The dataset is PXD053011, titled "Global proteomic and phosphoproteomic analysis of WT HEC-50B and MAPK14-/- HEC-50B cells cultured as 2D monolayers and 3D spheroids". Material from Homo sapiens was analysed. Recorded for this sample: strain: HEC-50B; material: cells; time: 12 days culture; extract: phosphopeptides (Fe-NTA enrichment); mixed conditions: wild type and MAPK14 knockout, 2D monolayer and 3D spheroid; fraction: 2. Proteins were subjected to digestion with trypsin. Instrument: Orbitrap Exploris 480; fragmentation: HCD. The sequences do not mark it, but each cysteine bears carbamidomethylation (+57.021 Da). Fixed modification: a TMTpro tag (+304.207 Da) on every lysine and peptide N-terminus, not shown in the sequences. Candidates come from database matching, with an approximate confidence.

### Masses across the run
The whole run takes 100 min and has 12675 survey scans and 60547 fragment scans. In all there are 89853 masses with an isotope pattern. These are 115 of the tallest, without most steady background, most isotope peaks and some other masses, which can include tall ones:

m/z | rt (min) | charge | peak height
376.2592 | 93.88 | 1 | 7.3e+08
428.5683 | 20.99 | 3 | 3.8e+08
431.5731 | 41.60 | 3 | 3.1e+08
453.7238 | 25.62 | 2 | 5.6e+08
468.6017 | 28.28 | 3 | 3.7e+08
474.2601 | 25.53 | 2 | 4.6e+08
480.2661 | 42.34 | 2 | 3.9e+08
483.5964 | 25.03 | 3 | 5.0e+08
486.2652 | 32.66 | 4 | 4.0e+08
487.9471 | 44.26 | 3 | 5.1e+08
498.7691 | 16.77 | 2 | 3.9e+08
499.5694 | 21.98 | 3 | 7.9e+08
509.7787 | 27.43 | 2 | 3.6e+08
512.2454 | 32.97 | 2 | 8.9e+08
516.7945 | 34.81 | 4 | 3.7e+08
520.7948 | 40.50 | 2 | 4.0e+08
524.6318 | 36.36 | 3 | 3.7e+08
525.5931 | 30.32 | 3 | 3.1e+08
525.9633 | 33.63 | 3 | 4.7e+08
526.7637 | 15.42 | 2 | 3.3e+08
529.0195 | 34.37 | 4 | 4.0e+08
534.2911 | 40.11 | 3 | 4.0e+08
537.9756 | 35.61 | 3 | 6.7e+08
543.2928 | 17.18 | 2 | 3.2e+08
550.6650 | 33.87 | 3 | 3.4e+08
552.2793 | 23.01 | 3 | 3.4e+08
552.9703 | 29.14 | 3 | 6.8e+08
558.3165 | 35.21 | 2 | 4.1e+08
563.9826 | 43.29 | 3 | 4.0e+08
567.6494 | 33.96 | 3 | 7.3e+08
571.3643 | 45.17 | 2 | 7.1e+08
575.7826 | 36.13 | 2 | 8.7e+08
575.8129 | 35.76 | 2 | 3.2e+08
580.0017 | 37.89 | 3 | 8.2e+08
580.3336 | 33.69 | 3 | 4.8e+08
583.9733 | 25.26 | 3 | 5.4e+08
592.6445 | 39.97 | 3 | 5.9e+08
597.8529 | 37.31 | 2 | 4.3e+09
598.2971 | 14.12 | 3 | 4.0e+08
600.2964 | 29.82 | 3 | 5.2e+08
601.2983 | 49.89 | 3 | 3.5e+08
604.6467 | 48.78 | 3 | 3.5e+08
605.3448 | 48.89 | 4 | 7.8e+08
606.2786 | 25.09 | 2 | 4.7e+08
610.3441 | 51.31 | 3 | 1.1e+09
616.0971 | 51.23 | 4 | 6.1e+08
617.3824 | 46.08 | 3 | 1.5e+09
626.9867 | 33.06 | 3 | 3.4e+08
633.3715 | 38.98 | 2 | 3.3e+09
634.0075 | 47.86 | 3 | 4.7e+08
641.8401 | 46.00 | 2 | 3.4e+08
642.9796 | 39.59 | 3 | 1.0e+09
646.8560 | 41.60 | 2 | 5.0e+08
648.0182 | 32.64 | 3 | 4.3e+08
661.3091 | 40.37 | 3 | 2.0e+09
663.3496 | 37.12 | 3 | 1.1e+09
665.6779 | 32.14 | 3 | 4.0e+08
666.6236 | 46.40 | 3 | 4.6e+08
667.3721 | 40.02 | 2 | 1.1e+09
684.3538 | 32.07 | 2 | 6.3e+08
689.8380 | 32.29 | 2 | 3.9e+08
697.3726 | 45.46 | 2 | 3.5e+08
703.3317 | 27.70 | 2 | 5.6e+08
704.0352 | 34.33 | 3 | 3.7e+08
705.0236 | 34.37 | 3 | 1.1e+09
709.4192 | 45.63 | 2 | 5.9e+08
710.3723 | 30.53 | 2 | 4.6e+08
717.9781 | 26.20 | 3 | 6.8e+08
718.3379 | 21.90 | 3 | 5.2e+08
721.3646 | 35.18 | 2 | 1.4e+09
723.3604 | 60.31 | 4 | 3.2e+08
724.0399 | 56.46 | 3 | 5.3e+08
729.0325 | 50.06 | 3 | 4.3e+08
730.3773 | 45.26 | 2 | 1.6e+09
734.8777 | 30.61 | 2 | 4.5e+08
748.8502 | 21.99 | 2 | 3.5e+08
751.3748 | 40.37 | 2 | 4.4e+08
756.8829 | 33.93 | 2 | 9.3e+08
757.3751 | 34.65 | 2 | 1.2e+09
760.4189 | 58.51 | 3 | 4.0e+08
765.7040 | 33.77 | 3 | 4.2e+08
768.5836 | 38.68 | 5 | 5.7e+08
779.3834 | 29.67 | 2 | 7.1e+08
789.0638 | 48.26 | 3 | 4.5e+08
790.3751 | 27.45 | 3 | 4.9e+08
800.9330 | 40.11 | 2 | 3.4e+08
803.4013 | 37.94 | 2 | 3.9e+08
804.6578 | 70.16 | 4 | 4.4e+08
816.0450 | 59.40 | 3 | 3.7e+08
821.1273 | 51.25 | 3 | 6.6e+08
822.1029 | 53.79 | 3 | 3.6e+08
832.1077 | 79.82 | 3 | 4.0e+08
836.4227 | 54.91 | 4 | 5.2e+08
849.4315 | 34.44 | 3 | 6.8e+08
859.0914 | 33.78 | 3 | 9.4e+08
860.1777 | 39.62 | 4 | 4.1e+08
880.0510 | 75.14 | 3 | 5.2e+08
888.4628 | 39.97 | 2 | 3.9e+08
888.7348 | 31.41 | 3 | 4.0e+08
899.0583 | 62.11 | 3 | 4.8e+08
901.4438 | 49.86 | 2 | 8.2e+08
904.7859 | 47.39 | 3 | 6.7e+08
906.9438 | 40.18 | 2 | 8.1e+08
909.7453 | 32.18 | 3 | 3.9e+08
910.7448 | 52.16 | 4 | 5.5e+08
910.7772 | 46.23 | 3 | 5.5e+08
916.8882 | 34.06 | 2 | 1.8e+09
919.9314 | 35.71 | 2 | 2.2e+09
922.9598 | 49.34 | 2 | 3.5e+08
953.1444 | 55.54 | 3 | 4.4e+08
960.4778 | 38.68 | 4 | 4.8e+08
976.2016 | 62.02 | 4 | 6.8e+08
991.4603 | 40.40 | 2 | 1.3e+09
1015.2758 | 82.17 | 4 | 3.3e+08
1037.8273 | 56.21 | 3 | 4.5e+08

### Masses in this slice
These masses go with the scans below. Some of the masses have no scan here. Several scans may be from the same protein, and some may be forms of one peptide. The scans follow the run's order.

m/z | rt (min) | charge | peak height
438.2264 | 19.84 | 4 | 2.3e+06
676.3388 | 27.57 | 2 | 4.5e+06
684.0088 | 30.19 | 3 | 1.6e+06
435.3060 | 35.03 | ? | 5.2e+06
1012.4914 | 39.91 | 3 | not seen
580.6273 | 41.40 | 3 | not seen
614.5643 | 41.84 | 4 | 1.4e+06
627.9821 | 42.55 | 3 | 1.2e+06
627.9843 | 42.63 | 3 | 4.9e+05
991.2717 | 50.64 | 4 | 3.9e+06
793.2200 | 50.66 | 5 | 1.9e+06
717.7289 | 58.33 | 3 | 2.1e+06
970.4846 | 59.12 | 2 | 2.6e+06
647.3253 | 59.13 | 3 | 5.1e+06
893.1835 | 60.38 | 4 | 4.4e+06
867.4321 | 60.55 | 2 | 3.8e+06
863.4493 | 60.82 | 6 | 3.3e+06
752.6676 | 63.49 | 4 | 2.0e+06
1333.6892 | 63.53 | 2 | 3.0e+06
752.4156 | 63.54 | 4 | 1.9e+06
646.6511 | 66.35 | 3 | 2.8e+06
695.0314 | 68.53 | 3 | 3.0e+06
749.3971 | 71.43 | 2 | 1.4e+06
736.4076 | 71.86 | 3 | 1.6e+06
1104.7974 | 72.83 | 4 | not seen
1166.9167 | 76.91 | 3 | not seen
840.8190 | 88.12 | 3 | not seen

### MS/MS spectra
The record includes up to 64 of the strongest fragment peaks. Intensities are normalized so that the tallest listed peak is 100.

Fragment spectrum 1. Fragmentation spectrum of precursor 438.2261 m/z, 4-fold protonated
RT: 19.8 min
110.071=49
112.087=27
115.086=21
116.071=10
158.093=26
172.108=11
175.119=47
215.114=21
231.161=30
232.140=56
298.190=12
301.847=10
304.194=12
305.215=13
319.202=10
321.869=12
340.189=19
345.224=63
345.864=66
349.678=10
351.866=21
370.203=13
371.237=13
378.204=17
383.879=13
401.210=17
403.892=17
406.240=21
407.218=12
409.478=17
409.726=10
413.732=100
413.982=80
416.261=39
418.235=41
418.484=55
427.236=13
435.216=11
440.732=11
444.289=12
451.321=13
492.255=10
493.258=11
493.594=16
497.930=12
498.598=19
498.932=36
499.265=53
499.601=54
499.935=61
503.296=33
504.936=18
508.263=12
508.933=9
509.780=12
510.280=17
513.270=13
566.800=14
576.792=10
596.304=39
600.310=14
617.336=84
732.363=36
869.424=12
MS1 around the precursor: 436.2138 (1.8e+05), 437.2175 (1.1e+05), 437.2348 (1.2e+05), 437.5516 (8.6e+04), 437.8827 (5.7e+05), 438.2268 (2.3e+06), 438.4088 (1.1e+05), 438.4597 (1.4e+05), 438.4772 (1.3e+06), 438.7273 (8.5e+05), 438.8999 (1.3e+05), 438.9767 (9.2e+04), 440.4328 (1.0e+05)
Suggested sequence: RPS[Phospho]RHDNSAIGR
Match probability: 99%
Other contenders: none close
Protein: Rho guanine nucleotide exchange factor 12 (ARHGEF12, Q9NZN5)
Annotated peaks: p-H3PO4⁴⁺ 413.732, y6 617.336, p-H3PO4⁴⁺ 13C 413.982, y3 345.224, y2 232.140, Imm-H 110.071, y1 175.119, y11-H3PO4²⁺ 596.304, y4 416.261, y7 732.363, y5 503.296, b1²⁺ 231.161, Imm-R-NH3 112.087, y1-NH3 158.093, y2-NH3 215.114, y6-NH3 600.310, y9²⁺ 513.270, intact tag 305.215, y8 869.424, y8²⁺ 435.216

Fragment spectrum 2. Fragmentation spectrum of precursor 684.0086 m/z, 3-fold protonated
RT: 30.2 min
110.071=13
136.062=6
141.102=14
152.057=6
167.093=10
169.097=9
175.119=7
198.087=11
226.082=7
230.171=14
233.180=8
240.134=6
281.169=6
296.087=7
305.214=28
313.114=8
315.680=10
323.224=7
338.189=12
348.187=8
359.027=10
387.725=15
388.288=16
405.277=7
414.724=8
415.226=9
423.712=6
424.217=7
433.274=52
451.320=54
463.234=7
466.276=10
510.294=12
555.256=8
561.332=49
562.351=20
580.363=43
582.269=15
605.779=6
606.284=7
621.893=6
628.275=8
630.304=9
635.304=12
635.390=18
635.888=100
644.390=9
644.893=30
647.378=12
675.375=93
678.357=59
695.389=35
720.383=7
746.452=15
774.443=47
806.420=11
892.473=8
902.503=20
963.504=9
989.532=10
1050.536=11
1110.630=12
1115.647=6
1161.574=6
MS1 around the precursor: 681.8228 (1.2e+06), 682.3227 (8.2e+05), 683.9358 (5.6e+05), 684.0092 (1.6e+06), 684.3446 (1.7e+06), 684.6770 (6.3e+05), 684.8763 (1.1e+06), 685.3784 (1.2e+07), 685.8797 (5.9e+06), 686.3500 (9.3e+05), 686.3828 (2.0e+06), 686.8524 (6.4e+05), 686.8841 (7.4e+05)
Suggested sequence: QQNVQSAS[Phospho]QDEK
Match probability: 95%
Other contenders: none close
Protein: WASH complex subunit 4 (WASHC4, Q2M389)
Annotated peaks: b3 675.375, y3-NH3 678.357, y1 451.320, b1 433.274, b2 561.332, b4 774.443, y2 580.363, y3 695.389, intact tag 305.214, y2-H2O 562.351, b5 902.503, a4 746.452, a3 647.378, y4-NH3 806.420, y7-H3PO4 1050.536, b6 989.532, y6-H3PO4 963.504, y5-H3PO4 892.473, a1 405.277

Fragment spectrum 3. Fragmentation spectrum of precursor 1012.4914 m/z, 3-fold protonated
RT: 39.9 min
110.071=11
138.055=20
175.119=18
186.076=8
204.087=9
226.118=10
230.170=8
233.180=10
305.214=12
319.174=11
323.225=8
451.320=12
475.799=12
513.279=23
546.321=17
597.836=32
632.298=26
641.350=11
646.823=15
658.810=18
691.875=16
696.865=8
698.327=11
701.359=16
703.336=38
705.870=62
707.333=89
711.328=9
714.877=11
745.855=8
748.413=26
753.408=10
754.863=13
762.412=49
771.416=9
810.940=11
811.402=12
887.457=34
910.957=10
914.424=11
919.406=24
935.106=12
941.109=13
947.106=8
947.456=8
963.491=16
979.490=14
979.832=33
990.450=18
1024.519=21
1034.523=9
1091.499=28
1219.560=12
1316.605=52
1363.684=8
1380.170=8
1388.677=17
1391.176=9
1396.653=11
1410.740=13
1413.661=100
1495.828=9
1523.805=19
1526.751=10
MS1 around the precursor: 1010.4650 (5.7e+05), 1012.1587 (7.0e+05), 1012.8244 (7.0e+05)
Suggested sequence: GSKS[Phospho]EDSELPPQTASEAPSEGSR via the M+1 peak
Match probability: 55%
Other contenders: GS[Phospho]KSEDSELPPQTASEAPSEGSR via the M+1 peak 45%
Protein: SH3 and PX domain-containing protein 2A (SH3PXD2A, Q5TCZ1)
Annotated peaks (first sequence): y14 1413.661, y14²⁺ 707.333, b8-H3PO4²⁺ 705.870, y13 1316.605, b9-H3PO4²⁺ 762.412, y7 703.336, p-H3PO4³⁺ 13C 979.832, b6-H3PO4²⁺ 597.836, y11 1091.499, y6 632.298, y9 919.406, b9-H3PO4 1523.805, y10 990.450, y13²⁺ 658.810, y1 175.119, b12-H2O²⁺ 963.491, b6²⁺ 646.823, p-H3PO4³⁺ 979.490, b8²⁺ 754.863, b8-H3PO4 1410.740, intact tag 305.214, y12 1219.560, b9²⁺ 811.402, b4-H3PO4²⁺ 475.799, y3 319.174, b7-H3PO4²⁺ 641.350, b10-H3PO4²⁺ 810.940, y14-NH3 1396.653, y14-H2O²⁺ 698.327, y15 1526.751, int. PQ 226.118, b8-H2O²⁺ 745.855

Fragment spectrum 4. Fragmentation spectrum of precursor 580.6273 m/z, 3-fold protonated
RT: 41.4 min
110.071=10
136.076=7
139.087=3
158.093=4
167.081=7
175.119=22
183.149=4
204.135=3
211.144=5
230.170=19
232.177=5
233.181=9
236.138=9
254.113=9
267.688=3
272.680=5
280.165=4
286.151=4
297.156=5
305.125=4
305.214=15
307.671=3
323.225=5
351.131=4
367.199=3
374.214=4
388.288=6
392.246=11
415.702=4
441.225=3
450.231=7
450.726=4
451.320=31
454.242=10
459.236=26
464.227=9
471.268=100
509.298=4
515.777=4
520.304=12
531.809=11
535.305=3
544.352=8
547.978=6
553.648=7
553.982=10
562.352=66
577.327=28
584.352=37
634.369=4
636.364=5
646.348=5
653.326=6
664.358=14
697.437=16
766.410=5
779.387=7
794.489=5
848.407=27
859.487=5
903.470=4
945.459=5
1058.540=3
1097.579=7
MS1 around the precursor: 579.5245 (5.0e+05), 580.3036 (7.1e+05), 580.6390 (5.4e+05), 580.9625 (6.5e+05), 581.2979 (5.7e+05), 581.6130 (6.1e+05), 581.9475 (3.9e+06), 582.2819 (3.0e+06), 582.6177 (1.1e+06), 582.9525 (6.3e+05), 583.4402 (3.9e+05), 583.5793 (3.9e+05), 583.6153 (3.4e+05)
Suggested sequence: SQGSDS[Phospho]PLLPAQR
Match probability: 99%
Other contenders: none close
Protein: SH3 and PX domain-containing protein 2A (SH3PXD2A, Q5TCZ1)
Annotated peaks: y4 471.268, y5 584.352, b3 577.327, b6-H3PO4 848.407, y1 175.119, y6 697.437, intact tag 305.214, b4 664.358, b2 520.304, b1 392.246, y4-NH3 454.242, y4²⁺ 236.138, b5 779.387, b4-H2O 646.348, y7 794.489, b7-H3PO4 945.459, int. PAQ 297.156, a4 636.364, int. PL 211.144, y2-NH3 286.151, y3 374.214, int. PL-CO 183.149, y1-NH3 158.093, b8-H3PO4 1058.540

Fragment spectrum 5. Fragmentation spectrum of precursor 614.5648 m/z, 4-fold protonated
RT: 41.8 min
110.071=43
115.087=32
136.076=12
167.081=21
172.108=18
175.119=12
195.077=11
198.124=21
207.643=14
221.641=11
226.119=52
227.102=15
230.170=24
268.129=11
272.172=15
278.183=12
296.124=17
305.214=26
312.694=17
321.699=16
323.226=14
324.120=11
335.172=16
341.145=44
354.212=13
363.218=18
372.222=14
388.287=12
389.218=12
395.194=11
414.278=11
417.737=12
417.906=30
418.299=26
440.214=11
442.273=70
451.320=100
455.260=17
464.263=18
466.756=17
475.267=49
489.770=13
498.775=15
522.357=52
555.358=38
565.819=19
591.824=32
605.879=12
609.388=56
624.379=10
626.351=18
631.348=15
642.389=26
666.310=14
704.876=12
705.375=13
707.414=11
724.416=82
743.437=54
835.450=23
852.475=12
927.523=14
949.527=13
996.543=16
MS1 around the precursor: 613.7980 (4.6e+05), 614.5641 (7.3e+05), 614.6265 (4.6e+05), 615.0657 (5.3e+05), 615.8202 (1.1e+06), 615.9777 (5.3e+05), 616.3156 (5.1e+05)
Suggested sequence: HLSTPSS[Phospho]VSPEPQDSAK
Match probability: 45%
Other contenders: HLSTPSSVS[Phospho]PEPQDSAK 35%; HLSTPS[Phospho]SVSPEPQDSAK 10%
Protein: Rho guanine nucleotide exchange factor 12 (ARHGEF12, Q9NZN5)
Annotated peaks (first sequence): y1 451.320, y4 724.416, b1 442.273, y3 609.388, b4 743.437, int. PQ 226.119, y2 522.357, y6²⁺ 475.267, int. PQD 341.145, Imm-H 110.071, b2 555.358, b9-H3PO4²⁺ 591.824, b3 642.389, intact tag 305.214, y5-NH3 835.450, int. PQ-CO 198.124, b4-H2O²⁺ 363.218, b6²⁺ 464.263, b6-H2O²⁺ 455.260, y6-NH3²⁺ 466.756, b3-H2O²⁺ 312.694, b7-H3PO4 996.543, b3²⁺ 321.699, int. PE 227.102, b7-H3PO4²⁺ 498.775, b4²⁺ 372.222, b6 927.523, b11-H3PO4²⁺ 13C 705.375, y6 949.527, b2²⁺ 278.183, y5 852.475, y5-H2O²⁺ 417.737, b11-H3PO4²⁺ 704.876, b1²⁺ 221.641, a1 414.278, b3-H2O 624.379

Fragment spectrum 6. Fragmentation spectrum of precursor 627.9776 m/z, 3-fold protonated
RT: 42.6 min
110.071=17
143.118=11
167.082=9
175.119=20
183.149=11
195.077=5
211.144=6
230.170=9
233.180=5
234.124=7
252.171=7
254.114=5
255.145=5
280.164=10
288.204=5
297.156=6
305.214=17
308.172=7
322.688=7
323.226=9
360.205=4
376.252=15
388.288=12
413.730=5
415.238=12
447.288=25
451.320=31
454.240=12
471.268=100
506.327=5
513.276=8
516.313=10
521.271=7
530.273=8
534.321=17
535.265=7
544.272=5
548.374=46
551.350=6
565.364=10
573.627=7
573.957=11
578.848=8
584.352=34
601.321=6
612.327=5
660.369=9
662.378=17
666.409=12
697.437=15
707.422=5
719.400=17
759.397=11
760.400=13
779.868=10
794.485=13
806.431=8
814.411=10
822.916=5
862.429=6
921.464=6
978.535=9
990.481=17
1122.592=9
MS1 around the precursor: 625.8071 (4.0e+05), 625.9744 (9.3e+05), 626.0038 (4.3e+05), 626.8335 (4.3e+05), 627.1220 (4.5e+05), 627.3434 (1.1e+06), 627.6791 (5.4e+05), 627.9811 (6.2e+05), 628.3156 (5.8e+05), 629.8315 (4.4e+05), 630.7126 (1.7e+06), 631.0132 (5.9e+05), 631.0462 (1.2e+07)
Relative to scan 4, the neutral mass is about 142.05 Da heavier. Shared peaks include scan 4's y1, y4, y5, y6 and y7.
Suggested sequence: AASQGSDS[Phospho]PLLPAQR
Match probability: 90%
Other contenders: none close
Protein: SH3 and PX domain-containing protein 2A (SH3PXD2A, Q5TCZ1)
Annotated peaks: y4 471.268, y5 584.352, b2 447.288, y1 175.119, b5 719.400, b3 534.321, b4 662.378, b8-H3PO4 990.481, intact tag 305.214, b1 376.252, y6 697.437, y7 794.485, y4-NH3 454.240, int. PL-CO 183.149, b3-H2O 516.313, y9-H3PO4 978.535, y11-H3PO4 1122.592, b6 806.431, int. PAQ 297.156, int. PL 211.144, b7 921.464, a3 506.327

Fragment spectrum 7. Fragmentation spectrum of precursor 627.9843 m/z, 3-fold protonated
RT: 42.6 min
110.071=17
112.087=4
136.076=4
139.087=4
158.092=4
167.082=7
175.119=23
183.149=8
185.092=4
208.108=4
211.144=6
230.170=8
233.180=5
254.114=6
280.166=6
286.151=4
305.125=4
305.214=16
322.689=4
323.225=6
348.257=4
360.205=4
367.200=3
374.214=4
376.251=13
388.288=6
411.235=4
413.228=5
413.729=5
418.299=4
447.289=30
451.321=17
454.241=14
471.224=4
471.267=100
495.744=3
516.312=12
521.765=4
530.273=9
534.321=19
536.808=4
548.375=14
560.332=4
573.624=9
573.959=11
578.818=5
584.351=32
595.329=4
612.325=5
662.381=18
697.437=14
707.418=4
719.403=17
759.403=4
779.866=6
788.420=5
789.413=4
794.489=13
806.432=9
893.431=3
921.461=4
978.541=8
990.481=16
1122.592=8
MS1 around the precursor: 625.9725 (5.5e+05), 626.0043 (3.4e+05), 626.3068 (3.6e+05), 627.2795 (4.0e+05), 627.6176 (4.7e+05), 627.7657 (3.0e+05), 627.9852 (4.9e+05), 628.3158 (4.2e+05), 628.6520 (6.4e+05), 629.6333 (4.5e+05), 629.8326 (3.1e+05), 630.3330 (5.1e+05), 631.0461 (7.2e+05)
Same precursor as scan 6 and at about the same time. The peaks in common include that scan's b5, b6, b7, y1, y4, y5, y6 and y7.
Suggested sequence: AASQGSDS[Phospho]PLLPAQR
Match probability: 99%
Other contenders: none close
Protein: SH3 and PX domain-containing protein 2A (SH3PXD2A, Q5TCZ1)
Annotated peaks: y4 471.267, y5 584.351, b2 447.289, y1 175.119, b3 534.321, b4 662.381, b5 719.403, intact tag 305.214, b8-H3PO4 990.481, y6 697.437, y4-NH3 454.241, y7 794.489, b1 376.251, b3-H2O 516.312, b6 806.432, int. PL-CO 183.149, y11-H3PO4 1122.592, y9-H3PO4 978.541, int. PL 211.144, b6-H2O 788.420, b7 921.461, a1 348.257, p-H3PO4³⁺ 595.329, y1-NH3 158.092, y3 374.214, y2-NH3 286.151, b6-NH3 789.413, Imm-R-NH3 112.087

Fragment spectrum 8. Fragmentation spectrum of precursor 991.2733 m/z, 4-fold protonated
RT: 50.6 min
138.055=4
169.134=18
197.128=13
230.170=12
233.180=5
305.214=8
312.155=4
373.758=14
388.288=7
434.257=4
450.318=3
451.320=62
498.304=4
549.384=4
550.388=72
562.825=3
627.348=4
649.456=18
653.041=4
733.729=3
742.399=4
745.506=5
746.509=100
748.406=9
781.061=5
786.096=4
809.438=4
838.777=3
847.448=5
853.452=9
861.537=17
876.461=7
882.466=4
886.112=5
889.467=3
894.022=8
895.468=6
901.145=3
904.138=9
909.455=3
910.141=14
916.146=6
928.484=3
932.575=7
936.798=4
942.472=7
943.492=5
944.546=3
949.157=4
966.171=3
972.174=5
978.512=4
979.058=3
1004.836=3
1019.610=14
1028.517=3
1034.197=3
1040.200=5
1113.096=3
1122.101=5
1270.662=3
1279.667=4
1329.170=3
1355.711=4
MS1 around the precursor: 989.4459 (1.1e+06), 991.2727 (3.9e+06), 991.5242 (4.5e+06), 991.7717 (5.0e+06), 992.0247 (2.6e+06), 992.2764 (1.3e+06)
Suggested sequence: EKEEETKTS[Phospho]NGDLSDSTVSADPVVK
Match probability: 85%
Other contenders: EKEEETKT[Phospho]SNGDLSDSTVSADPVVK 5%
Protein: WASH complex subunit 4 (WASHC4, Q2M389)
Annotated peaks (first sequence): y4 746.509, y2 550.388, y1 451.320, int. PV-CO 169.134, y3 649.456, y5 861.537, y7 1019.610, y4²⁺ 373.758, int. PV 197.128, intact tag 305.214, b7²⁺ 894.022, y6 932.575, b12³⁺ 781.061, b15³⁺ 886.112, b12-H3PO4²⁺ 1122.101, b1 434.257, b5²⁺ 627.348, int. DPV 312.155, b15-H3PO4²⁺ 1279.667, b3²⁺ 498.304, b9-H3PO4²⁺ 979.058, b4²⁺ 562.825, b8²⁺ 944.546

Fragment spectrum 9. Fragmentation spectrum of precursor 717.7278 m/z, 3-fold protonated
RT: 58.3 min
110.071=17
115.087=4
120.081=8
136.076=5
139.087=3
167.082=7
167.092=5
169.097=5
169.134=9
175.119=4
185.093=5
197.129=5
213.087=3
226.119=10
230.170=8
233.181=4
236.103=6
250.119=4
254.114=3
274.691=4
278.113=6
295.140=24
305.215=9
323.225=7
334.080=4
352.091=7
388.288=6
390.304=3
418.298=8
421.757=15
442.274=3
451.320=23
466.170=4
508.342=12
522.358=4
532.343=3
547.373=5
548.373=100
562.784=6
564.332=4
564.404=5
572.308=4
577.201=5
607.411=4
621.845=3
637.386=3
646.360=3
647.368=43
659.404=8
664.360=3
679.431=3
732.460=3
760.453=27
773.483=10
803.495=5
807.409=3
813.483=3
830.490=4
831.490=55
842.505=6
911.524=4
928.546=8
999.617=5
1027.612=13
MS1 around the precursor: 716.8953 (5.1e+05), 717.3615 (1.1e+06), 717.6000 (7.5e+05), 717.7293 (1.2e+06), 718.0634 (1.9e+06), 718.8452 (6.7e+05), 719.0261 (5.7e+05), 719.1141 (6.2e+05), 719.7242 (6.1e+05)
Suggested sequence: LGGDLAPVPSS[Phospho]PQPK
Match probability: 95%
Other contenders: none close
Protein: Protein piccolo (PCLO, Q9Y6V0)
Annotated peaks: y2 548.373, b6 831.490, b4 647.368, b5 760.453, y1 451.320, y5-H3PO4²⁺ 421.757, b8 1027.612, int. PQ 226.119, y4 773.483, intact tag 305.215, int. PV-CO 169.134, y3-NH3 659.404, b7 928.546, b1 418.298, int. PSS[Phospho] 352.091, int. PS-H2O 167.082, y7²⁺ 562.784, y5-H3PO4 842.505, int. PV 197.129, a6 803.495, a8 999.617, int. AP 169.097, int. PSS[Phospho]PQ 577.201, int. PS 185.093, int. PSS[Phospho]-H2O 334.080, y2²⁺ 274.691, a1 390.304, a5 732.460, b3 532.343, b6-H2O 813.483

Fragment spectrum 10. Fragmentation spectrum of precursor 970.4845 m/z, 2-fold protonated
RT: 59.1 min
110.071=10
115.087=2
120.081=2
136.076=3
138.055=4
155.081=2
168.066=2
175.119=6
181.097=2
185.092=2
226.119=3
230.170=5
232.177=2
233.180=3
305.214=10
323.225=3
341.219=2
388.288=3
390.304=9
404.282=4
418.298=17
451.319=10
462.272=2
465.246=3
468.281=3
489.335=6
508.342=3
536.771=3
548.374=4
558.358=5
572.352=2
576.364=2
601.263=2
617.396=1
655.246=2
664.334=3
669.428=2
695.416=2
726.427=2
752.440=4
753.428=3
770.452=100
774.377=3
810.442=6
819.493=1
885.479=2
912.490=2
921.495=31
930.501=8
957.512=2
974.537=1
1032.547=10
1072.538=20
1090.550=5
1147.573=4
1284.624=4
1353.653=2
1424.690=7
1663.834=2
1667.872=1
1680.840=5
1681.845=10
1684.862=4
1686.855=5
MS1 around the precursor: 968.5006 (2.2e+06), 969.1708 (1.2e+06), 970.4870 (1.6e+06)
Suggested sequence: IAS[Phospho]HDFDPTGLVQR
Match probability: 99%
Other contenders: none close
Protein: a variant or close relative of Rho guanine nucleotide exchange factor 12 (ARHGEF12, Q9NZN5)
Annotated peaks: y7 770.452, p-H3PO4²⁺ 921.495, b7-H3PO4 1072.538, b1 418.298, intact tag 305.214, Imm-H 110.071, y9 1032.547, a1 390.304, y13-H3PO4 1424.690, y1 175.119, b5-H3PO4 810.442, b2 489.335, b3-H3PO4 558.358, y11 1284.624, y7-H2O 752.440, y10 1147.573, y7-NH3 753.428, int. PTGLV 468.281, b7-H3PO4²⁺ 536.771, b10-H3PO4²⁺ 664.334, y12-H3PO4 1353.653, y5 572.352, y8 885.479, Imm-F 120.081, b4-H3PO4 695.416, b6-H3PO4 957.512, int. LVQ 341.219, b13-H3PO4 1667.872

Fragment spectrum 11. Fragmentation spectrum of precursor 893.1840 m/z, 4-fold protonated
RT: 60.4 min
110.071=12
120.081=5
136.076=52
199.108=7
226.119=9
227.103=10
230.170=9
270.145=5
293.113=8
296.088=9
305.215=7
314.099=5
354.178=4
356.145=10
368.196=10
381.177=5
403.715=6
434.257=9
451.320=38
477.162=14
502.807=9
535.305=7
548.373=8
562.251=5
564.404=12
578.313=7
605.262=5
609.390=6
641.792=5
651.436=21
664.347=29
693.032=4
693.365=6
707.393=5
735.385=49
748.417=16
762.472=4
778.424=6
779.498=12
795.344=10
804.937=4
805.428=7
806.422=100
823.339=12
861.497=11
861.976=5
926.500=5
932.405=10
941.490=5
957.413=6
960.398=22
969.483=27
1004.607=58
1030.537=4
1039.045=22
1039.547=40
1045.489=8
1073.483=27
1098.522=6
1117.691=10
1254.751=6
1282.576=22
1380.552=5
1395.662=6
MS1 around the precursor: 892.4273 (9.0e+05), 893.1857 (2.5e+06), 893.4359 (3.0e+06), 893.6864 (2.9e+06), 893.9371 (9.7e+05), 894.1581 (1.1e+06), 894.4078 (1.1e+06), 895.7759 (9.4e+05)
Suggested sequence: ETEAAYES[Phospho]DIPEELCGHHLPQQSLK
Match probability: 99%
Other contenders: none close
Protein: DIS3-like exonuclease 2 (DIS3L2, Q8IYB7)
Annotated peaks: b5 806.422, y6 1004.607, Imm-Y 136.076, b4 735.385, y15²⁺ 13C 1039.547, y1 451.320, b3 664.347, b6 969.483, b9-H3PO4 1282.576, y15²⁺ 1039.045, y3 651.436, y2 564.404, Imm-H 110.071, y4 779.498, int. PEE 356.145, int. PE 227.103, y7 1117.691, int. PQ 226.119, b1 434.257, y6²⁺ 502.807, int. YE 293.113, intact tag 305.215, b2 535.305, int. PE-CO 199.108, y15³⁺ 13C 693.365, b10-H3PO4 1395.662, a5 778.424, b7 1098.522, y8 1254.751, b9 1380.552, a4 707.393, a6 941.490, y4-NH3 762.472, y15-NH3²⁺ 1030.537, y15³⁺ 693.032, y11²⁺ 804.937, int. PQQ 354.178

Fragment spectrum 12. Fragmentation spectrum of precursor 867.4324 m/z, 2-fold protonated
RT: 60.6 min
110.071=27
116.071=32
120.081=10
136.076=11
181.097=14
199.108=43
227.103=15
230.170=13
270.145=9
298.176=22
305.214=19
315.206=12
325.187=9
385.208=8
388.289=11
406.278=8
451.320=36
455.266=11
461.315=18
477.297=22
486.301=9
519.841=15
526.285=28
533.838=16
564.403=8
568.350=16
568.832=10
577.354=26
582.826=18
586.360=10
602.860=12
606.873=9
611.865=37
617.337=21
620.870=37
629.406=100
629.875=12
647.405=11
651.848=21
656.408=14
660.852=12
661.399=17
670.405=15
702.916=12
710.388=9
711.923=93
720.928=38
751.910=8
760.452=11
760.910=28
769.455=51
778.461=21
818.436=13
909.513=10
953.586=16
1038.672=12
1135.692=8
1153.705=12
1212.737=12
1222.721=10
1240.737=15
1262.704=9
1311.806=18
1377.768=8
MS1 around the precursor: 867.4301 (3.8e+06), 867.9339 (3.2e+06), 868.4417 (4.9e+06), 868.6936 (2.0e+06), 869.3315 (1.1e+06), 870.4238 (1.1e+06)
Suggested sequence: RVS[Phospho]PLNLSSVT[Phospho]P
Match probability: 99%
Other contenders: none close
Protein: Cell division cycle protein 23 homolog (CDC23, Q9UJX2)
Annotated peaks: b3-H3PO4 629.406, y2-H3PO4 199.108, b9-H3PO4²⁺ 620.870, y1 116.071, b6²⁺ 526.285, b11-H3PO4²⁺ 760.910, b8-H3PO4²⁺ 577.354, b6-H3PO4²⁺ 477.297, y3-H3PO4 298.176, b8-H2O²⁺ 617.337, intact tag 305.214, b7²⁺ 582.826, b1 461.315, b7-H3PO4²⁺ 533.838, b6-H3PO4 953.586, b9-H3PO4 1240.737, b10-H3PO4²⁺ 670.405, p-H3PO4²⁺ 818.436, b9-H2O²⁺ 660.852, b8-H3PO4 1153.705, y9-H3PO4 909.513, b10-H2O²⁺ 710.388, int. PLN 325.187, y4-H3PO4 385.208

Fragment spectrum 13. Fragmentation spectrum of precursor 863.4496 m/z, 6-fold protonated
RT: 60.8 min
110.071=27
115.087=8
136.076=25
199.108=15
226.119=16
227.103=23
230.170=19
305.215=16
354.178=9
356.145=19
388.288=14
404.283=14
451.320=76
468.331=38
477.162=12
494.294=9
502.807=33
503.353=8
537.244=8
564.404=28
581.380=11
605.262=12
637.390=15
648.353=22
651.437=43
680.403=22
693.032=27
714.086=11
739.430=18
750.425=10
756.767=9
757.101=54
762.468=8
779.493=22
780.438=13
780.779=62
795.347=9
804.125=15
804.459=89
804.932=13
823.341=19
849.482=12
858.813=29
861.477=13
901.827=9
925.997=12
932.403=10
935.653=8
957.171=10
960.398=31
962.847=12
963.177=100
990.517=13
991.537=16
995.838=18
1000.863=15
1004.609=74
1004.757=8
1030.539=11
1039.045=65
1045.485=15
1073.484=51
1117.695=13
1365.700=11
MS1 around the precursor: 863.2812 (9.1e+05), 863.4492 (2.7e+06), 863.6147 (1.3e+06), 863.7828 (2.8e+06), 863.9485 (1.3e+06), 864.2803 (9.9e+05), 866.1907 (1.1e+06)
Suggested sequence: VVKPESNDKETEAAYES[Phospho]DIPEELCGHHLPQQSLK via the M+1 peak
Match probability: 50%
Other contenders: VVKPESNDKET[Phospho]EAAYESDIPEELCGHHLPQQSLK via the M+1 peak 25%; VVKPES[Phospho]NDKETEAAYESDIPEELCGHHLPQQSLK via the M+1 peak 10%; VVKPESNDKETEAAY[Phospho]ESDIPEELCGHHLPQQSLK via the M+1 peak 10%
Protein: DIS3-like exonuclease 2 (DIS3L2, Q8IYB7)
Annotated peaks (first sequence): b14³⁺ 804.459, y1 451.320, y6 1004.609, y15²⁺ 1039.045, b13³⁺ 780.779, b12³⁺ 757.101, y3 651.437, b3²⁺ 468.331, y6²⁺ 502.807, b15³⁺ 858.813, y2 564.404, Imm-H 110.071, y15³⁺ 693.032, Imm-Y 136.076, int. PE 227.103, y4 779.493, b10³⁺ 680.403, int. PEE 356.145, b18³⁺ 995.838, b8²⁺ 739.430, intact tag 305.215, int. PQ 226.119, b9³⁺ 637.390, int. PE-CO 199.108, b1 404.283, y11²⁺ 804.932, y12²⁺ 861.477, y14²⁺ 990.517, y7 1117.695, y13²⁺ 925.997, b11³⁺ 714.086, b5²⁺ 581.380, y15-NH3²⁺ 1030.539, int. PQQ 354.178, b16³⁺ 901.827, y6-NH3²⁺ 494.294, b2 503.353, b3 935.653, y4-NH3 762.468

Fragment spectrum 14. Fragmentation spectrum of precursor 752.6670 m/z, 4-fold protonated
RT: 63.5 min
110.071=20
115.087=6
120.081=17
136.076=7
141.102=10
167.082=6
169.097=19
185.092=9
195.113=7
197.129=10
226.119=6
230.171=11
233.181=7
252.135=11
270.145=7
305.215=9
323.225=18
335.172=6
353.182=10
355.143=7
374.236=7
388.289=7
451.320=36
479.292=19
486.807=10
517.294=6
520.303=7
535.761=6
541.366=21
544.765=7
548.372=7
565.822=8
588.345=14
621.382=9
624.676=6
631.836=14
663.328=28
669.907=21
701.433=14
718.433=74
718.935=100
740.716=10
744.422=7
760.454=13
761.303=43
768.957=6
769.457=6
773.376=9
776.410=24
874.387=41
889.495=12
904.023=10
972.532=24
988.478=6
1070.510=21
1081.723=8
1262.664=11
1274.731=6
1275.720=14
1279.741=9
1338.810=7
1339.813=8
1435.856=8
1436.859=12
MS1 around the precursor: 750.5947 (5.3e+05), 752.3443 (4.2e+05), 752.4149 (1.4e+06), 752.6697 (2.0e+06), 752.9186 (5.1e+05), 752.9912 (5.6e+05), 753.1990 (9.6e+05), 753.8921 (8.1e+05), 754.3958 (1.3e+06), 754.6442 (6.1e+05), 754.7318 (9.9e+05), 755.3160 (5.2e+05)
Suggested sequence: S[Phospho]SSDLITLPATTPPCPTKK via the M+1 peak
Match probability: 40%
Other contenders: SS[Phospho]SDLITLPATTPPCPTKK via the M+1 peak 30%; SSS[Phospho]DLITLPATTPPCPTKK via the M+1 peak 25%
Protein: SH3 and PX domain-containing protein 2A (SH3PXD2A, Q5TCZ1)
Annotated peaks (first sequence): y7²⁺ 13C 718.935, y7²⁺ 718.433, b4 761.303, b5 874.387, y1 451.320, b4-H3PO4 663.328, b5-H3PO4 776.410, y4²⁺ 541.366, b7-H2O 1070.510, y6²⁺ 669.907, int. PA 169.097, y7³⁺ 479.292, b6-H3PO4 889.495, y7 13C 1436.859, int. PAT-H2O 252.135, int. PA-CO 141.102, y5²⁺ 621.382, intact tag 305.215, y4 1081.723, y7 1435.856, y6 13C 1339.813, int. PPC 355.143, int. PAT 270.145, int. PP 195.113, y6 1338.810, y8²⁺ 13C 769.457, y8²⁺ 768.957

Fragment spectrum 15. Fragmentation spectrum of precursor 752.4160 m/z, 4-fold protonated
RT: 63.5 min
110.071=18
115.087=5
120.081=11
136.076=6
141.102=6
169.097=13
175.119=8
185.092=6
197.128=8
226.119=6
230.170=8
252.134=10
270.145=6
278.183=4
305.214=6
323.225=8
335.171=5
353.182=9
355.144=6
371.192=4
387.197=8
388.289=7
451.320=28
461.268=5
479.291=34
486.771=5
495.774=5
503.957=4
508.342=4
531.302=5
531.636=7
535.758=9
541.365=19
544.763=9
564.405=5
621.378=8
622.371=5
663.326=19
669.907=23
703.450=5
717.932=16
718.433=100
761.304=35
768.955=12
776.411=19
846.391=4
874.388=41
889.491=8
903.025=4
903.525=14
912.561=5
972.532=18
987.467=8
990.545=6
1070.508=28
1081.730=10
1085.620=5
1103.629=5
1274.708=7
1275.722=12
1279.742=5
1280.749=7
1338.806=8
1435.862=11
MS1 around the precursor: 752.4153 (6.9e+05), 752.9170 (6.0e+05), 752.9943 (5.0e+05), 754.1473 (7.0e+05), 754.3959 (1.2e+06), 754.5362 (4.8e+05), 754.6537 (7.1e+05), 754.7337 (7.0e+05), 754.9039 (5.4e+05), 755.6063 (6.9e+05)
Suggested sequence: SS[Phospho]SDLITLPATTPPCPTKK
Match probability: 45%
Other contenders: S[Phospho]SSDLITLPATTPPCPTKK 35%; SSS[Phospho]DLITLPATTPPCPTKK 15%
Protein: SH3 and PX domain-containing protein 2A (SH3PXD2A, Q5TCZ1)
Annotated peaks (first sequence): y7²⁺ 718.433, b5 874.388, b4 761.304, y7³⁺ 479.291, y1 451.320, b7-H2O 1070.508, y6²⁺ 669.907, b4-H3PO4 663.326, b5-H3PO4 776.411, y4²⁺ 541.365, y11²⁺ 903.525, int. PA 169.097, y8²⁺ 768.955, y7 1435.862, y4 1081.730, int. PAT-H2O 252.134, b6-H3PO4 889.491, b6 987.467, y6 1338.806, y5²⁺ 621.378, int. PA-CO 141.102, b7-H3PO4 990.545, intact tag 305.214, int. PAT 270.145, int. PPC 355.144, b8-H3PO4 1103.629, b2-H3PO4 461.268, a5 846.391, int. PATT 371.192

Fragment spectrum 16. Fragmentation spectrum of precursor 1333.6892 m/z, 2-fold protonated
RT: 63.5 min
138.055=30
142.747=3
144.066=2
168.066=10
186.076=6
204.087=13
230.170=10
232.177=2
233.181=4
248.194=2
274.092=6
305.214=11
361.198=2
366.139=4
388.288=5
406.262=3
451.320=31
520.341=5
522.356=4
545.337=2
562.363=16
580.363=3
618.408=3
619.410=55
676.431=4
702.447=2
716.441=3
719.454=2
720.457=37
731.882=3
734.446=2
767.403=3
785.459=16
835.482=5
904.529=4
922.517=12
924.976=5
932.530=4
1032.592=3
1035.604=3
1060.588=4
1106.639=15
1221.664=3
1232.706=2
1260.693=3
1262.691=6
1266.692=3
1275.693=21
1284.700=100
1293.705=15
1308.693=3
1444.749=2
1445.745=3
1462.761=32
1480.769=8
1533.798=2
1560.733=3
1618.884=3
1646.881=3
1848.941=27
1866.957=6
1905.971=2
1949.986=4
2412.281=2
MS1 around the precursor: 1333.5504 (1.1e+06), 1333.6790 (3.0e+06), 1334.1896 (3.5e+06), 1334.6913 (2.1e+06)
Suggested sequence: TRPGS[Phospho]FQSLSDALSDTPAK
Match probability: 90%
Other contenders: TRPGSFQS[Phospho]LSDALSDTPAK 10%
Protein: Spermatogenesis-defective protein 39 homolog (VIPAS39, Q9H9C1)
Annotated peaks (first sequence): p-H3PO4²⁺ 1284.700, y3 619.410, y4 720.457, b11-H3PO4 1462.761, y1 451.320, b15-H3PO4 1848.941, b2 562.363, b5-H3PO4 785.459, y8 1106.639, y6 922.517, intact tag 305.214, y5 835.482, b15-H3PO4²⁺ 924.976, b16-H3PO4 1949.986, b7-H3PO4 1060.588, y2 522.356, b6-H3PO4 932.530, y7 1035.604, b4 716.441, y10 1308.693, b13-H3PO4 1646.881, b11 1560.733, b12-H3PO4²⁺ 767.403, b1 406.262, y9 1221.664, b9-H3PO4 1260.693, b11-H3PO4²⁺ 731.882, y4-H2O 702.447, b2-NH3 545.337, b12-H3PO4 1533.798

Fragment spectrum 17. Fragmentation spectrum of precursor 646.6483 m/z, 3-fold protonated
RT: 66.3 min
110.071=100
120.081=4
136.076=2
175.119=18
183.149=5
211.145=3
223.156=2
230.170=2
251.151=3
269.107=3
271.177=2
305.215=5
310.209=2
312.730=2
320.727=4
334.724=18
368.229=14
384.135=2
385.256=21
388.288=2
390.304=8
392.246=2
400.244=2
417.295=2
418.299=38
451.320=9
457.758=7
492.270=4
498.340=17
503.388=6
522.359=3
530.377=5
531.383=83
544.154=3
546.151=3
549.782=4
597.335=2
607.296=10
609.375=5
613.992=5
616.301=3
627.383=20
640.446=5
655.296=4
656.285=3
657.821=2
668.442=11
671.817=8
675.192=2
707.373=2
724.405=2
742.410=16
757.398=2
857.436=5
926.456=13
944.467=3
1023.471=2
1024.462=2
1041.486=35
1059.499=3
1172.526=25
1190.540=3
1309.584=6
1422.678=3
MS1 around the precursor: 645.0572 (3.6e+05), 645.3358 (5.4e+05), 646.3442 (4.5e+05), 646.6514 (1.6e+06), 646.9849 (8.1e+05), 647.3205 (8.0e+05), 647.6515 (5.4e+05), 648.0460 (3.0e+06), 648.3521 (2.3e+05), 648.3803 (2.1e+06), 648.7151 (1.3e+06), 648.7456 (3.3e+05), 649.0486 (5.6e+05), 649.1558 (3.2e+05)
Suggested sequence: LLHMDS[Phospho]DDEIPIR
Match probability: 99%
Other contenders: none close
Protein: Centrosome and spindle pole-associated protein 1 (CSPP1, Q1MSJ5)
Annotated peaks: Imm-H 110.071, b2 531.383, b1 418.299, y9-H3PO4 1041.486, y10-H3PO4 1172.526, y3 385.256, y5 627.383, b3²⁺ 334.724, y1 175.119, y4 498.340, y6 742.410, y3-NH3 368.229, y8-H3PO4 926.456, b3 668.442, b8-H3PO4²⁺ 607.296, a1 390.304, b9-H3PO4²⁺ 671.817, b5²⁺ 457.758, y11-H3PO4 1309.584, a2 503.388, a3 640.446, intact tag 305.215, y7 857.436, int. IP-CO 183.149, p-H3PO4³⁺ 613.992, y5-H2O 609.375, y11-H3PO4²⁺ 655.296, b6-H3PO4²⁺ 492.270, b7-H3PO4²⁺ 549.782, int. HM 269.107, b8²⁺ 656.285, int. LH 251.151, int. IP 211.145, y12-H3PO4 1422.678, int. HMD 384.135, int. LH-CO 223.156, b4²⁺ 400.244, y2-NH3 271.177, y6-H2O 724.405

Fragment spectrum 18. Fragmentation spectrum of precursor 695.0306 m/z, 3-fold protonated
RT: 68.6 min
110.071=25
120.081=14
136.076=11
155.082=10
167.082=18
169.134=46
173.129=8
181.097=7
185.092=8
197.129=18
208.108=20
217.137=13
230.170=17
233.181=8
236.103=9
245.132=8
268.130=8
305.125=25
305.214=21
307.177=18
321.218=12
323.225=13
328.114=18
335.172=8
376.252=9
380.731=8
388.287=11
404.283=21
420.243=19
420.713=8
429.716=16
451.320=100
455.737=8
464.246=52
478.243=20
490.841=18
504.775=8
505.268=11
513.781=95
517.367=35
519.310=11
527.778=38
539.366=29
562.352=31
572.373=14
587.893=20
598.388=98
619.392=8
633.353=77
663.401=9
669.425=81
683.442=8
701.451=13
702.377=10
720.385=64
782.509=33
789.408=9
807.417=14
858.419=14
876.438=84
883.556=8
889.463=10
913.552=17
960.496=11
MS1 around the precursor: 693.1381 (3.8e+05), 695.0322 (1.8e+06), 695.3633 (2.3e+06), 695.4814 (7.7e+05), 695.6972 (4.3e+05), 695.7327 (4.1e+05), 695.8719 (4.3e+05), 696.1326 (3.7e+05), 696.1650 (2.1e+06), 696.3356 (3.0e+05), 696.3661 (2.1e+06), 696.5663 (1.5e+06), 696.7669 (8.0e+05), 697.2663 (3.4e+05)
Suggested sequence: DVNSSS[Phospho]PVMLAFK
Match probability: 98%
Other contenders: none close
Protein: Translin-associated protein X (TSNAX, Q99598)
Annotated peaks: y1 451.320, y2 598.388, b6-H3PO4 876.438, y3 669.425, b3 633.353, b4 720.385, int. PV-CO 169.134, y4 782.509, intact tag 305.214, b1 420.243, int. PV 197.129, y5 913.552, b5 807.417, Imm-F 120.081, int. ML-CO 217.137, b2 519.310, b4-H2O 702.377, b5-H2O 789.408, int. ML 245.132

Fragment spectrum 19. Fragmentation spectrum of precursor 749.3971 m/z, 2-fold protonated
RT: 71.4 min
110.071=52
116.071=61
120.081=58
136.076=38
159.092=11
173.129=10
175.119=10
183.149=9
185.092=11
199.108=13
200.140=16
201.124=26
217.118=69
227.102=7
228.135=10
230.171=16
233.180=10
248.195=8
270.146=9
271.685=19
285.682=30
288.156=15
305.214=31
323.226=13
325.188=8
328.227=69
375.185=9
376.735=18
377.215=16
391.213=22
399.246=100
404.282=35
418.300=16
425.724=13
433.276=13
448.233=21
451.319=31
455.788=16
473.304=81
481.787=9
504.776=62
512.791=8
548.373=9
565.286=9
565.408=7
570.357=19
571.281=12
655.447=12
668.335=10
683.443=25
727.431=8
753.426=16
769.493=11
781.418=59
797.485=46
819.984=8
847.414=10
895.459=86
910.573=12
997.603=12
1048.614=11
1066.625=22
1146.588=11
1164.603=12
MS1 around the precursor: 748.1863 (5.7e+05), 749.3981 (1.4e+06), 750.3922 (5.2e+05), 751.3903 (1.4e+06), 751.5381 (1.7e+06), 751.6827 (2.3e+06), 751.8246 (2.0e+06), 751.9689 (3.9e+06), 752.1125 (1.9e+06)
Suggested sequence: VS[Phospho]PLNLSSVTP
Match probability: 99%
Other contenders: none close
Protein: Cell division cycle protein 23 homolog (CDC23, Q9UJX2)
Annotated peaks: b5 895.459, b2-H3PO4 473.304, y2 217.118, y1 116.071, b4 781.418, b5-H3PO4 797.485, b1 404.282, intact tag 305.214, b4-H3PO4 683.443, b3-H3PO4 570.357, a4 753.426, int. LSS 288.156, y2-H2O 199.108, b2 571.281, b6-H3PO4 910.573, b8-H2O 1164.603, b7-H3PO4 997.603, b3 668.335, int. SSVT 375.185, int. LSS-H2O 270.146, int. PLN 325.188

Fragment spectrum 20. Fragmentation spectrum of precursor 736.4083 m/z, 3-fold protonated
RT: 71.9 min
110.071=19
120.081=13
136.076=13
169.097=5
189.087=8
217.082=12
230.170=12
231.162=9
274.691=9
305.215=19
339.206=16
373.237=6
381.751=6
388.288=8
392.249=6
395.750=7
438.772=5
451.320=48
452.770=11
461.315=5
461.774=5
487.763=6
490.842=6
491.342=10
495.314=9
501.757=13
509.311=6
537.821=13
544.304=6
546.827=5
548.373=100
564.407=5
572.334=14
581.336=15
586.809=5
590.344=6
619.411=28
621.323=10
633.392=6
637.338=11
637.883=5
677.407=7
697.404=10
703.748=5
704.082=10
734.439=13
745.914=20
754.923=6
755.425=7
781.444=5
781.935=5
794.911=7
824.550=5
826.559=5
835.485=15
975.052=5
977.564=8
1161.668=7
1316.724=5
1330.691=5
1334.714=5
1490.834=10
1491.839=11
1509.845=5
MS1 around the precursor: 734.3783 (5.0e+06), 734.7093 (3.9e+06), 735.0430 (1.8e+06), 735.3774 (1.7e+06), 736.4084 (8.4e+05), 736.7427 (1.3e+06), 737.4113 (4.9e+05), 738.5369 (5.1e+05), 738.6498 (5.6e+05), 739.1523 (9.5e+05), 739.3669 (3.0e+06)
Suggested sequence: RFS[Phospho]LNLGSITDAPK
Match probability: 99%
Other contenders: none close
Protein: Protein piccolo (PCLO, Q9Y6V0)
Annotated peaks: y2 548.373, y1 451.320, y3 619.411, b11-H3PO4²⁺ 745.914, intact tag 305.215, b3-H3PO4²⁺ 339.206, y5 835.485, b8-H3PO4²⁺ 581.336, Imm-F 120.081, b5²⁺ 501.757, y4 734.439, b7-H3PO4²⁺ 537.821, int. TD 217.082, b5-H3PO4²⁺ 452.770, b11-H3PO4 13C 1491.839, b11-H3PO4 1490.834, b8-H2O²⁺ 621.323, p-H3PO4³⁺ 13C 704.082, b1²⁺ 231.162, y2²⁺ 274.691, int. TD-CO 189.087, b3-H3PO4 677.407, b4-H3PO4²⁺ 395.750, b11²⁺ 794.911, b8-H3PO4 1161.668, b6-H3PO4²⁺ 509.311, b1 461.315, b7²⁺ 586.809, int. AP 169.097, p-H3PO4³⁺ 703.748, b12-H3PO4²⁺ 781.444, b9-H3PO4²⁺ 637.883

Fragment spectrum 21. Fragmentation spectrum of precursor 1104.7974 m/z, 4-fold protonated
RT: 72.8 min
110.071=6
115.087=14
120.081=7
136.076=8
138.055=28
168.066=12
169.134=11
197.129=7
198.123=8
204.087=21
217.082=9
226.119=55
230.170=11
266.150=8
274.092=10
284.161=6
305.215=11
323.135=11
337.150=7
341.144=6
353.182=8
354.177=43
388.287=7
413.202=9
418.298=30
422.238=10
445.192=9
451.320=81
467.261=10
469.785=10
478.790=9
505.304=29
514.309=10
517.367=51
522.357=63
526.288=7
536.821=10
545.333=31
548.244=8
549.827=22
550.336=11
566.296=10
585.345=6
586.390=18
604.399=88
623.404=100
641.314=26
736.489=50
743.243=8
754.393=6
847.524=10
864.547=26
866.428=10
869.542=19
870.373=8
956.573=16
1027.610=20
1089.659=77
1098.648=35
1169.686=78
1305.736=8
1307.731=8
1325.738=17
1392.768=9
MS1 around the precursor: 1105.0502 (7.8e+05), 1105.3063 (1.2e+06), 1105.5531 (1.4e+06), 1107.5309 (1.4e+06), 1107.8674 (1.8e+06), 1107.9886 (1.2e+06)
Suggested sequence: LVSPPASAAASS[Phospho]PSSS[Phospho]PSPQPVSELDLSSEPQQLTAK
Match probability: 20%
Other contenders: LVSPPASAAASS[Phospho]PSSSPS[Phospho]PQPVSELDLSSEPQQLTAK 20%; LVSPPASAAASSPSSS[Phospho]PS[Phospho]PQPVSELDLSSEPQQLTAK 10%; LVSPPASAAASS[Phospho]PS[Phospho]SSPSPQPVSELDLSSEPQQLTAK 5%; another sequence or form 45%
Protein: Isoform 2 of Protein LSM14 homolog B (LSM14B, Q9BX40-2) (or a close relative), if the peptide is right
Annotated peaks (first sequence): y3 623.404, b3 604.399, y1 451.320, b10 1169.686, y7 1089.659, y2 522.357, int. PQ 226.119, b2 517.367, y4 736.489, int. PQQ 354.177, b9 1098.648, y7²⁺ 545.333, b1 418.298, int. PVSELD 641.314, y5 864.547, b8 1027.610, b6 869.542, b3-H2O 586.390, b12-H3PO4 1325.738, b7 956.573, int. PV-CO 169.134, intact tag 305.215, int. PQQL 467.261, y7-NH3²⁺ 536.821, y5-NH3 847.524, int. PQPV 422.238, int. PVSE 413.202, int. SELD 445.192, y10 1392.768, int. SE 217.082, y9 1305.736, int. PPA 266.150, int. SPPA 353.182, int. PQ-CO 198.123, int. PV 197.129, int. PVSEL 526.288, int. VSP 284.161

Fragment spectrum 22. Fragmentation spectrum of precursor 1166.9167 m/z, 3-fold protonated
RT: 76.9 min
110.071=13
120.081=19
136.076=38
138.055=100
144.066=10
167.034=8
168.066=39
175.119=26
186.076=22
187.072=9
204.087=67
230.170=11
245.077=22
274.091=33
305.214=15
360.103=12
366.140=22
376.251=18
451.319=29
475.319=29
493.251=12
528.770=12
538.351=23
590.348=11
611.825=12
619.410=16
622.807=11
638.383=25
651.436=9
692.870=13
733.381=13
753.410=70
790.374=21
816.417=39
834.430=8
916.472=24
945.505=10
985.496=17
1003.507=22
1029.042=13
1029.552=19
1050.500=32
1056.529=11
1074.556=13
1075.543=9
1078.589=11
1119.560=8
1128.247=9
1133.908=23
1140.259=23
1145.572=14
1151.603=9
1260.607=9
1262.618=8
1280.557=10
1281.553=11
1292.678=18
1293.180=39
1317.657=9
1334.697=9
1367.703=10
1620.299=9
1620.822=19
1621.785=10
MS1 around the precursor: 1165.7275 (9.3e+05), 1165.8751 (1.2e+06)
Suggested sequence: NQGET[Phospho]PTTEVPAPFFLPASLSANNTPTRR via the M+1 peak
Match probability: 45%
Other contenders: NQGETPT[Phospho]TEVPAPFFLPASLSANNTPTRR via the M+1 peak 10%; NQGETPTT[Phospho]EVPAPFFLPASLSANNTPTRR via the M+1 peak 5%; another sequence or form 40%
Protein: Cell division cycle protein 23 homolog (CDC23, Q9UJX2), if the peptide is right
Annotated peaks (first sequence): b5-H3PO4 816.417, y24²⁺ 13C 1293.180, y1 175.119, Imm-F 120.081, y19²⁺ 13C 1029.552, y24²⁺ 1292.678, intact tag 305.214, b4 733.381, y13²⁺ 692.870, y19²⁺ 1029.042, y20²⁺ 1078.589, y13-NH3 1367.703

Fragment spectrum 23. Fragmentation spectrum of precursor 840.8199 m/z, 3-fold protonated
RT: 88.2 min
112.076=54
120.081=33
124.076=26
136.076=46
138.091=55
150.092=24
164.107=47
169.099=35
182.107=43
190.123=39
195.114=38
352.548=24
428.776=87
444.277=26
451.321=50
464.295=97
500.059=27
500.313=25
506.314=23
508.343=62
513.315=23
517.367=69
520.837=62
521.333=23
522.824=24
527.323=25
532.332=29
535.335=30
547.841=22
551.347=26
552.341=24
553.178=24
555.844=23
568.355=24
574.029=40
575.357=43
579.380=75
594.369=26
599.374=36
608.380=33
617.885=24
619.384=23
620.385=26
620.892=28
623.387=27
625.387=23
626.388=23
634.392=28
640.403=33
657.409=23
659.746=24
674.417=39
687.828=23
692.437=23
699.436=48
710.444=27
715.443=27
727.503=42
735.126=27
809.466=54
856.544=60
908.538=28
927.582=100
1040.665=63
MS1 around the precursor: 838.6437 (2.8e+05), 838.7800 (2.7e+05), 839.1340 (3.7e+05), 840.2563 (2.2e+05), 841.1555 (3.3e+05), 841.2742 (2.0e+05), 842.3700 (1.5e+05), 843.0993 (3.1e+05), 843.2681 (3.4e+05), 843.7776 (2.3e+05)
Suggested sequence: VLPLEALVTDAGEVTEAGK
Match probability: 99%
Other contenders: none close
Protein: Stalled ribosome sensor GCN1 (GCN1, Q92616)
Annotated peaks: b6 927.582, y3 579.380, b2 517.367, b7 1040.665, y2 508.343, b5 856.544, y5 809.466, y1 451.321, b4 727.503, y6 908.538

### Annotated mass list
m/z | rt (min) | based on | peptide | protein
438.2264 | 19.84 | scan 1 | RPS[Phospho]RHDNSAIGR | ARHGEF12
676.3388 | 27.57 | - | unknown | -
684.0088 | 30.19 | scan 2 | QQNVQSAS[Phospho]QDEK | WASHC4
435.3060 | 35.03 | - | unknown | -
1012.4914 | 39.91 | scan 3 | GSKS[Phospho]EDSELPPQTASEAPSEGSR via the M+1 peak (site uncertain) | SH3PXD2A
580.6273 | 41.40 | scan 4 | SQGSDS[Phospho]PLLPAQR | SH3PXD2A
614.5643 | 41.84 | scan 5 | HLSTPSS[Phospho]VSPEPQDSAK (site uncertain) | ARHGEF12
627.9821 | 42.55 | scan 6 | AASQGSDS[Phospho]PLLPAQR | SH3PXD2A
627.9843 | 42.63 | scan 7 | AASQGSDS[Phospho]PLLPAQR | SH3PXD2A
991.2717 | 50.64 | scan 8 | EKEEETKTS[Phospho]NGDLSDSTVSADPVVK (site uncertain) | WASHC4
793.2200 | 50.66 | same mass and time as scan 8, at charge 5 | EKEEETKTS[Phospho]NGDLSDSTVSADPVVK (site uncertain) | WASHC4
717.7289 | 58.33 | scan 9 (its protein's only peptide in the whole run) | LGGDLAPVPSS[Phospho]PQPK | PCLO (rests on one peptide)
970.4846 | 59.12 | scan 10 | IAS[Phospho]HDFDPTGLVQR | a variant or close relative of ARHGEF12
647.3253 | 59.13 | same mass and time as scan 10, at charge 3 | IAS[Phospho]HDFDPTGLVQR | a variant or close relative of ARHGEF12
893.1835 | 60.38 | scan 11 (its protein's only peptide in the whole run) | ETEAAYES[Phospho]DIPEELCGHHLPQQSLK | DIS3L2 (rests on one peptide)
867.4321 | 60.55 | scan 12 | RVS[Phospho]PLNLSSVT[Phospho]P | CDC23
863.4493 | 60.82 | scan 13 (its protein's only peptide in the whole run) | VVKPESNDKETEAAYES[Phospho]DIPEELCGHHLPQQSLK via the M+1 peak (site uncertain) | DIS3L2 (rests on one peptide)
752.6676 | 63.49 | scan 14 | S[Phospho]SSDLITLPATTPPCPTKK via the M+1 peak (site uncertain) | SH3PXD2A
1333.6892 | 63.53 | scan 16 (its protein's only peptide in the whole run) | TRPGS[Phospho]FQSLSDALSDTPAK (site uncertain) | VIPAS39 (rests on one peptide)
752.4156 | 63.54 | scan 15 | SS[Phospho]SDLITLPATTPPCPTKK (site uncertain) | SH3PXD2A
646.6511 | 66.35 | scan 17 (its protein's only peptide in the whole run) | LLHMDS[Phospho]DDEIPIR | CSPP1 (rests on one peptide)
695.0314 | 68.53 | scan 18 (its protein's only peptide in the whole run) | DVNSSS[Phospho]PVMLAFK | TSNAX (rests on one peptide)
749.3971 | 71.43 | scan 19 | VS[Phospho]PLNLSSVTP | CDC23
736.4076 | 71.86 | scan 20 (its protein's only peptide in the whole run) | RFS[Phospho]LNLGSITDAPK | PCLO (rests on one peptide)
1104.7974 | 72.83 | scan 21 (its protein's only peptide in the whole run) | LVSPPASAAASS[Phospho]PSSS[Phospho]PSPQPVSELDLSSEPQQLTAK (only a guess) | LSM14B (or a close relative), if the peptide is right (rests on one peptide)
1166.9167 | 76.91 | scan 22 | NQGET[Phospho]PTTEVPAPFFLPASLSANNTPTRR via the M+1 peak (only a guess) | CDC23, if the peptide is right
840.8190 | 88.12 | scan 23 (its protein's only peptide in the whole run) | VLPLEALVTDAGEVTEAGK | GCN1 (rests on one peptide)

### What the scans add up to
- Scans 1, 5 and 10: 3 peptides of Rho guanine nucleotide exchange factor 12 (ARHGEF12, Q9NZN5) or of its close relatives.
- Scans 2 and 8: 2 peptides of WASH complex subunit 4 (WASHC4, Q2M389). These scans cover residues 1090-1101 and 1149-1173 of its 1173 residues.
- Scans 3, 4, 6, 7, 14 and 15: 4 peptides of SH3 and PX domain-containing protein 2A (SH3PXD2A, Q5TCZ1). These scans cover residues 794-816, 818-836 and 1036-1050 of its 1133 residues.
- Scans 9 and 20: 2 peptides of Protein piccolo (PCLO, Q9Y6V0). These scans cover residues 646-660 and 904-917 of its 5142 residues.
- Scans 11 and 13: 2 peptides of DIS3-like exonuclease 2 (DIS3L2, Q8IYB7). These scans cover residues 123-156 of its 885 residues.
- Scans 12 and 19: 2 peptides of Cell division cycle protein 23 homolog (CDC23, Q9UJX2). These scans cover residues 586-597 of its 597 residues. Scan 22 may belong here too.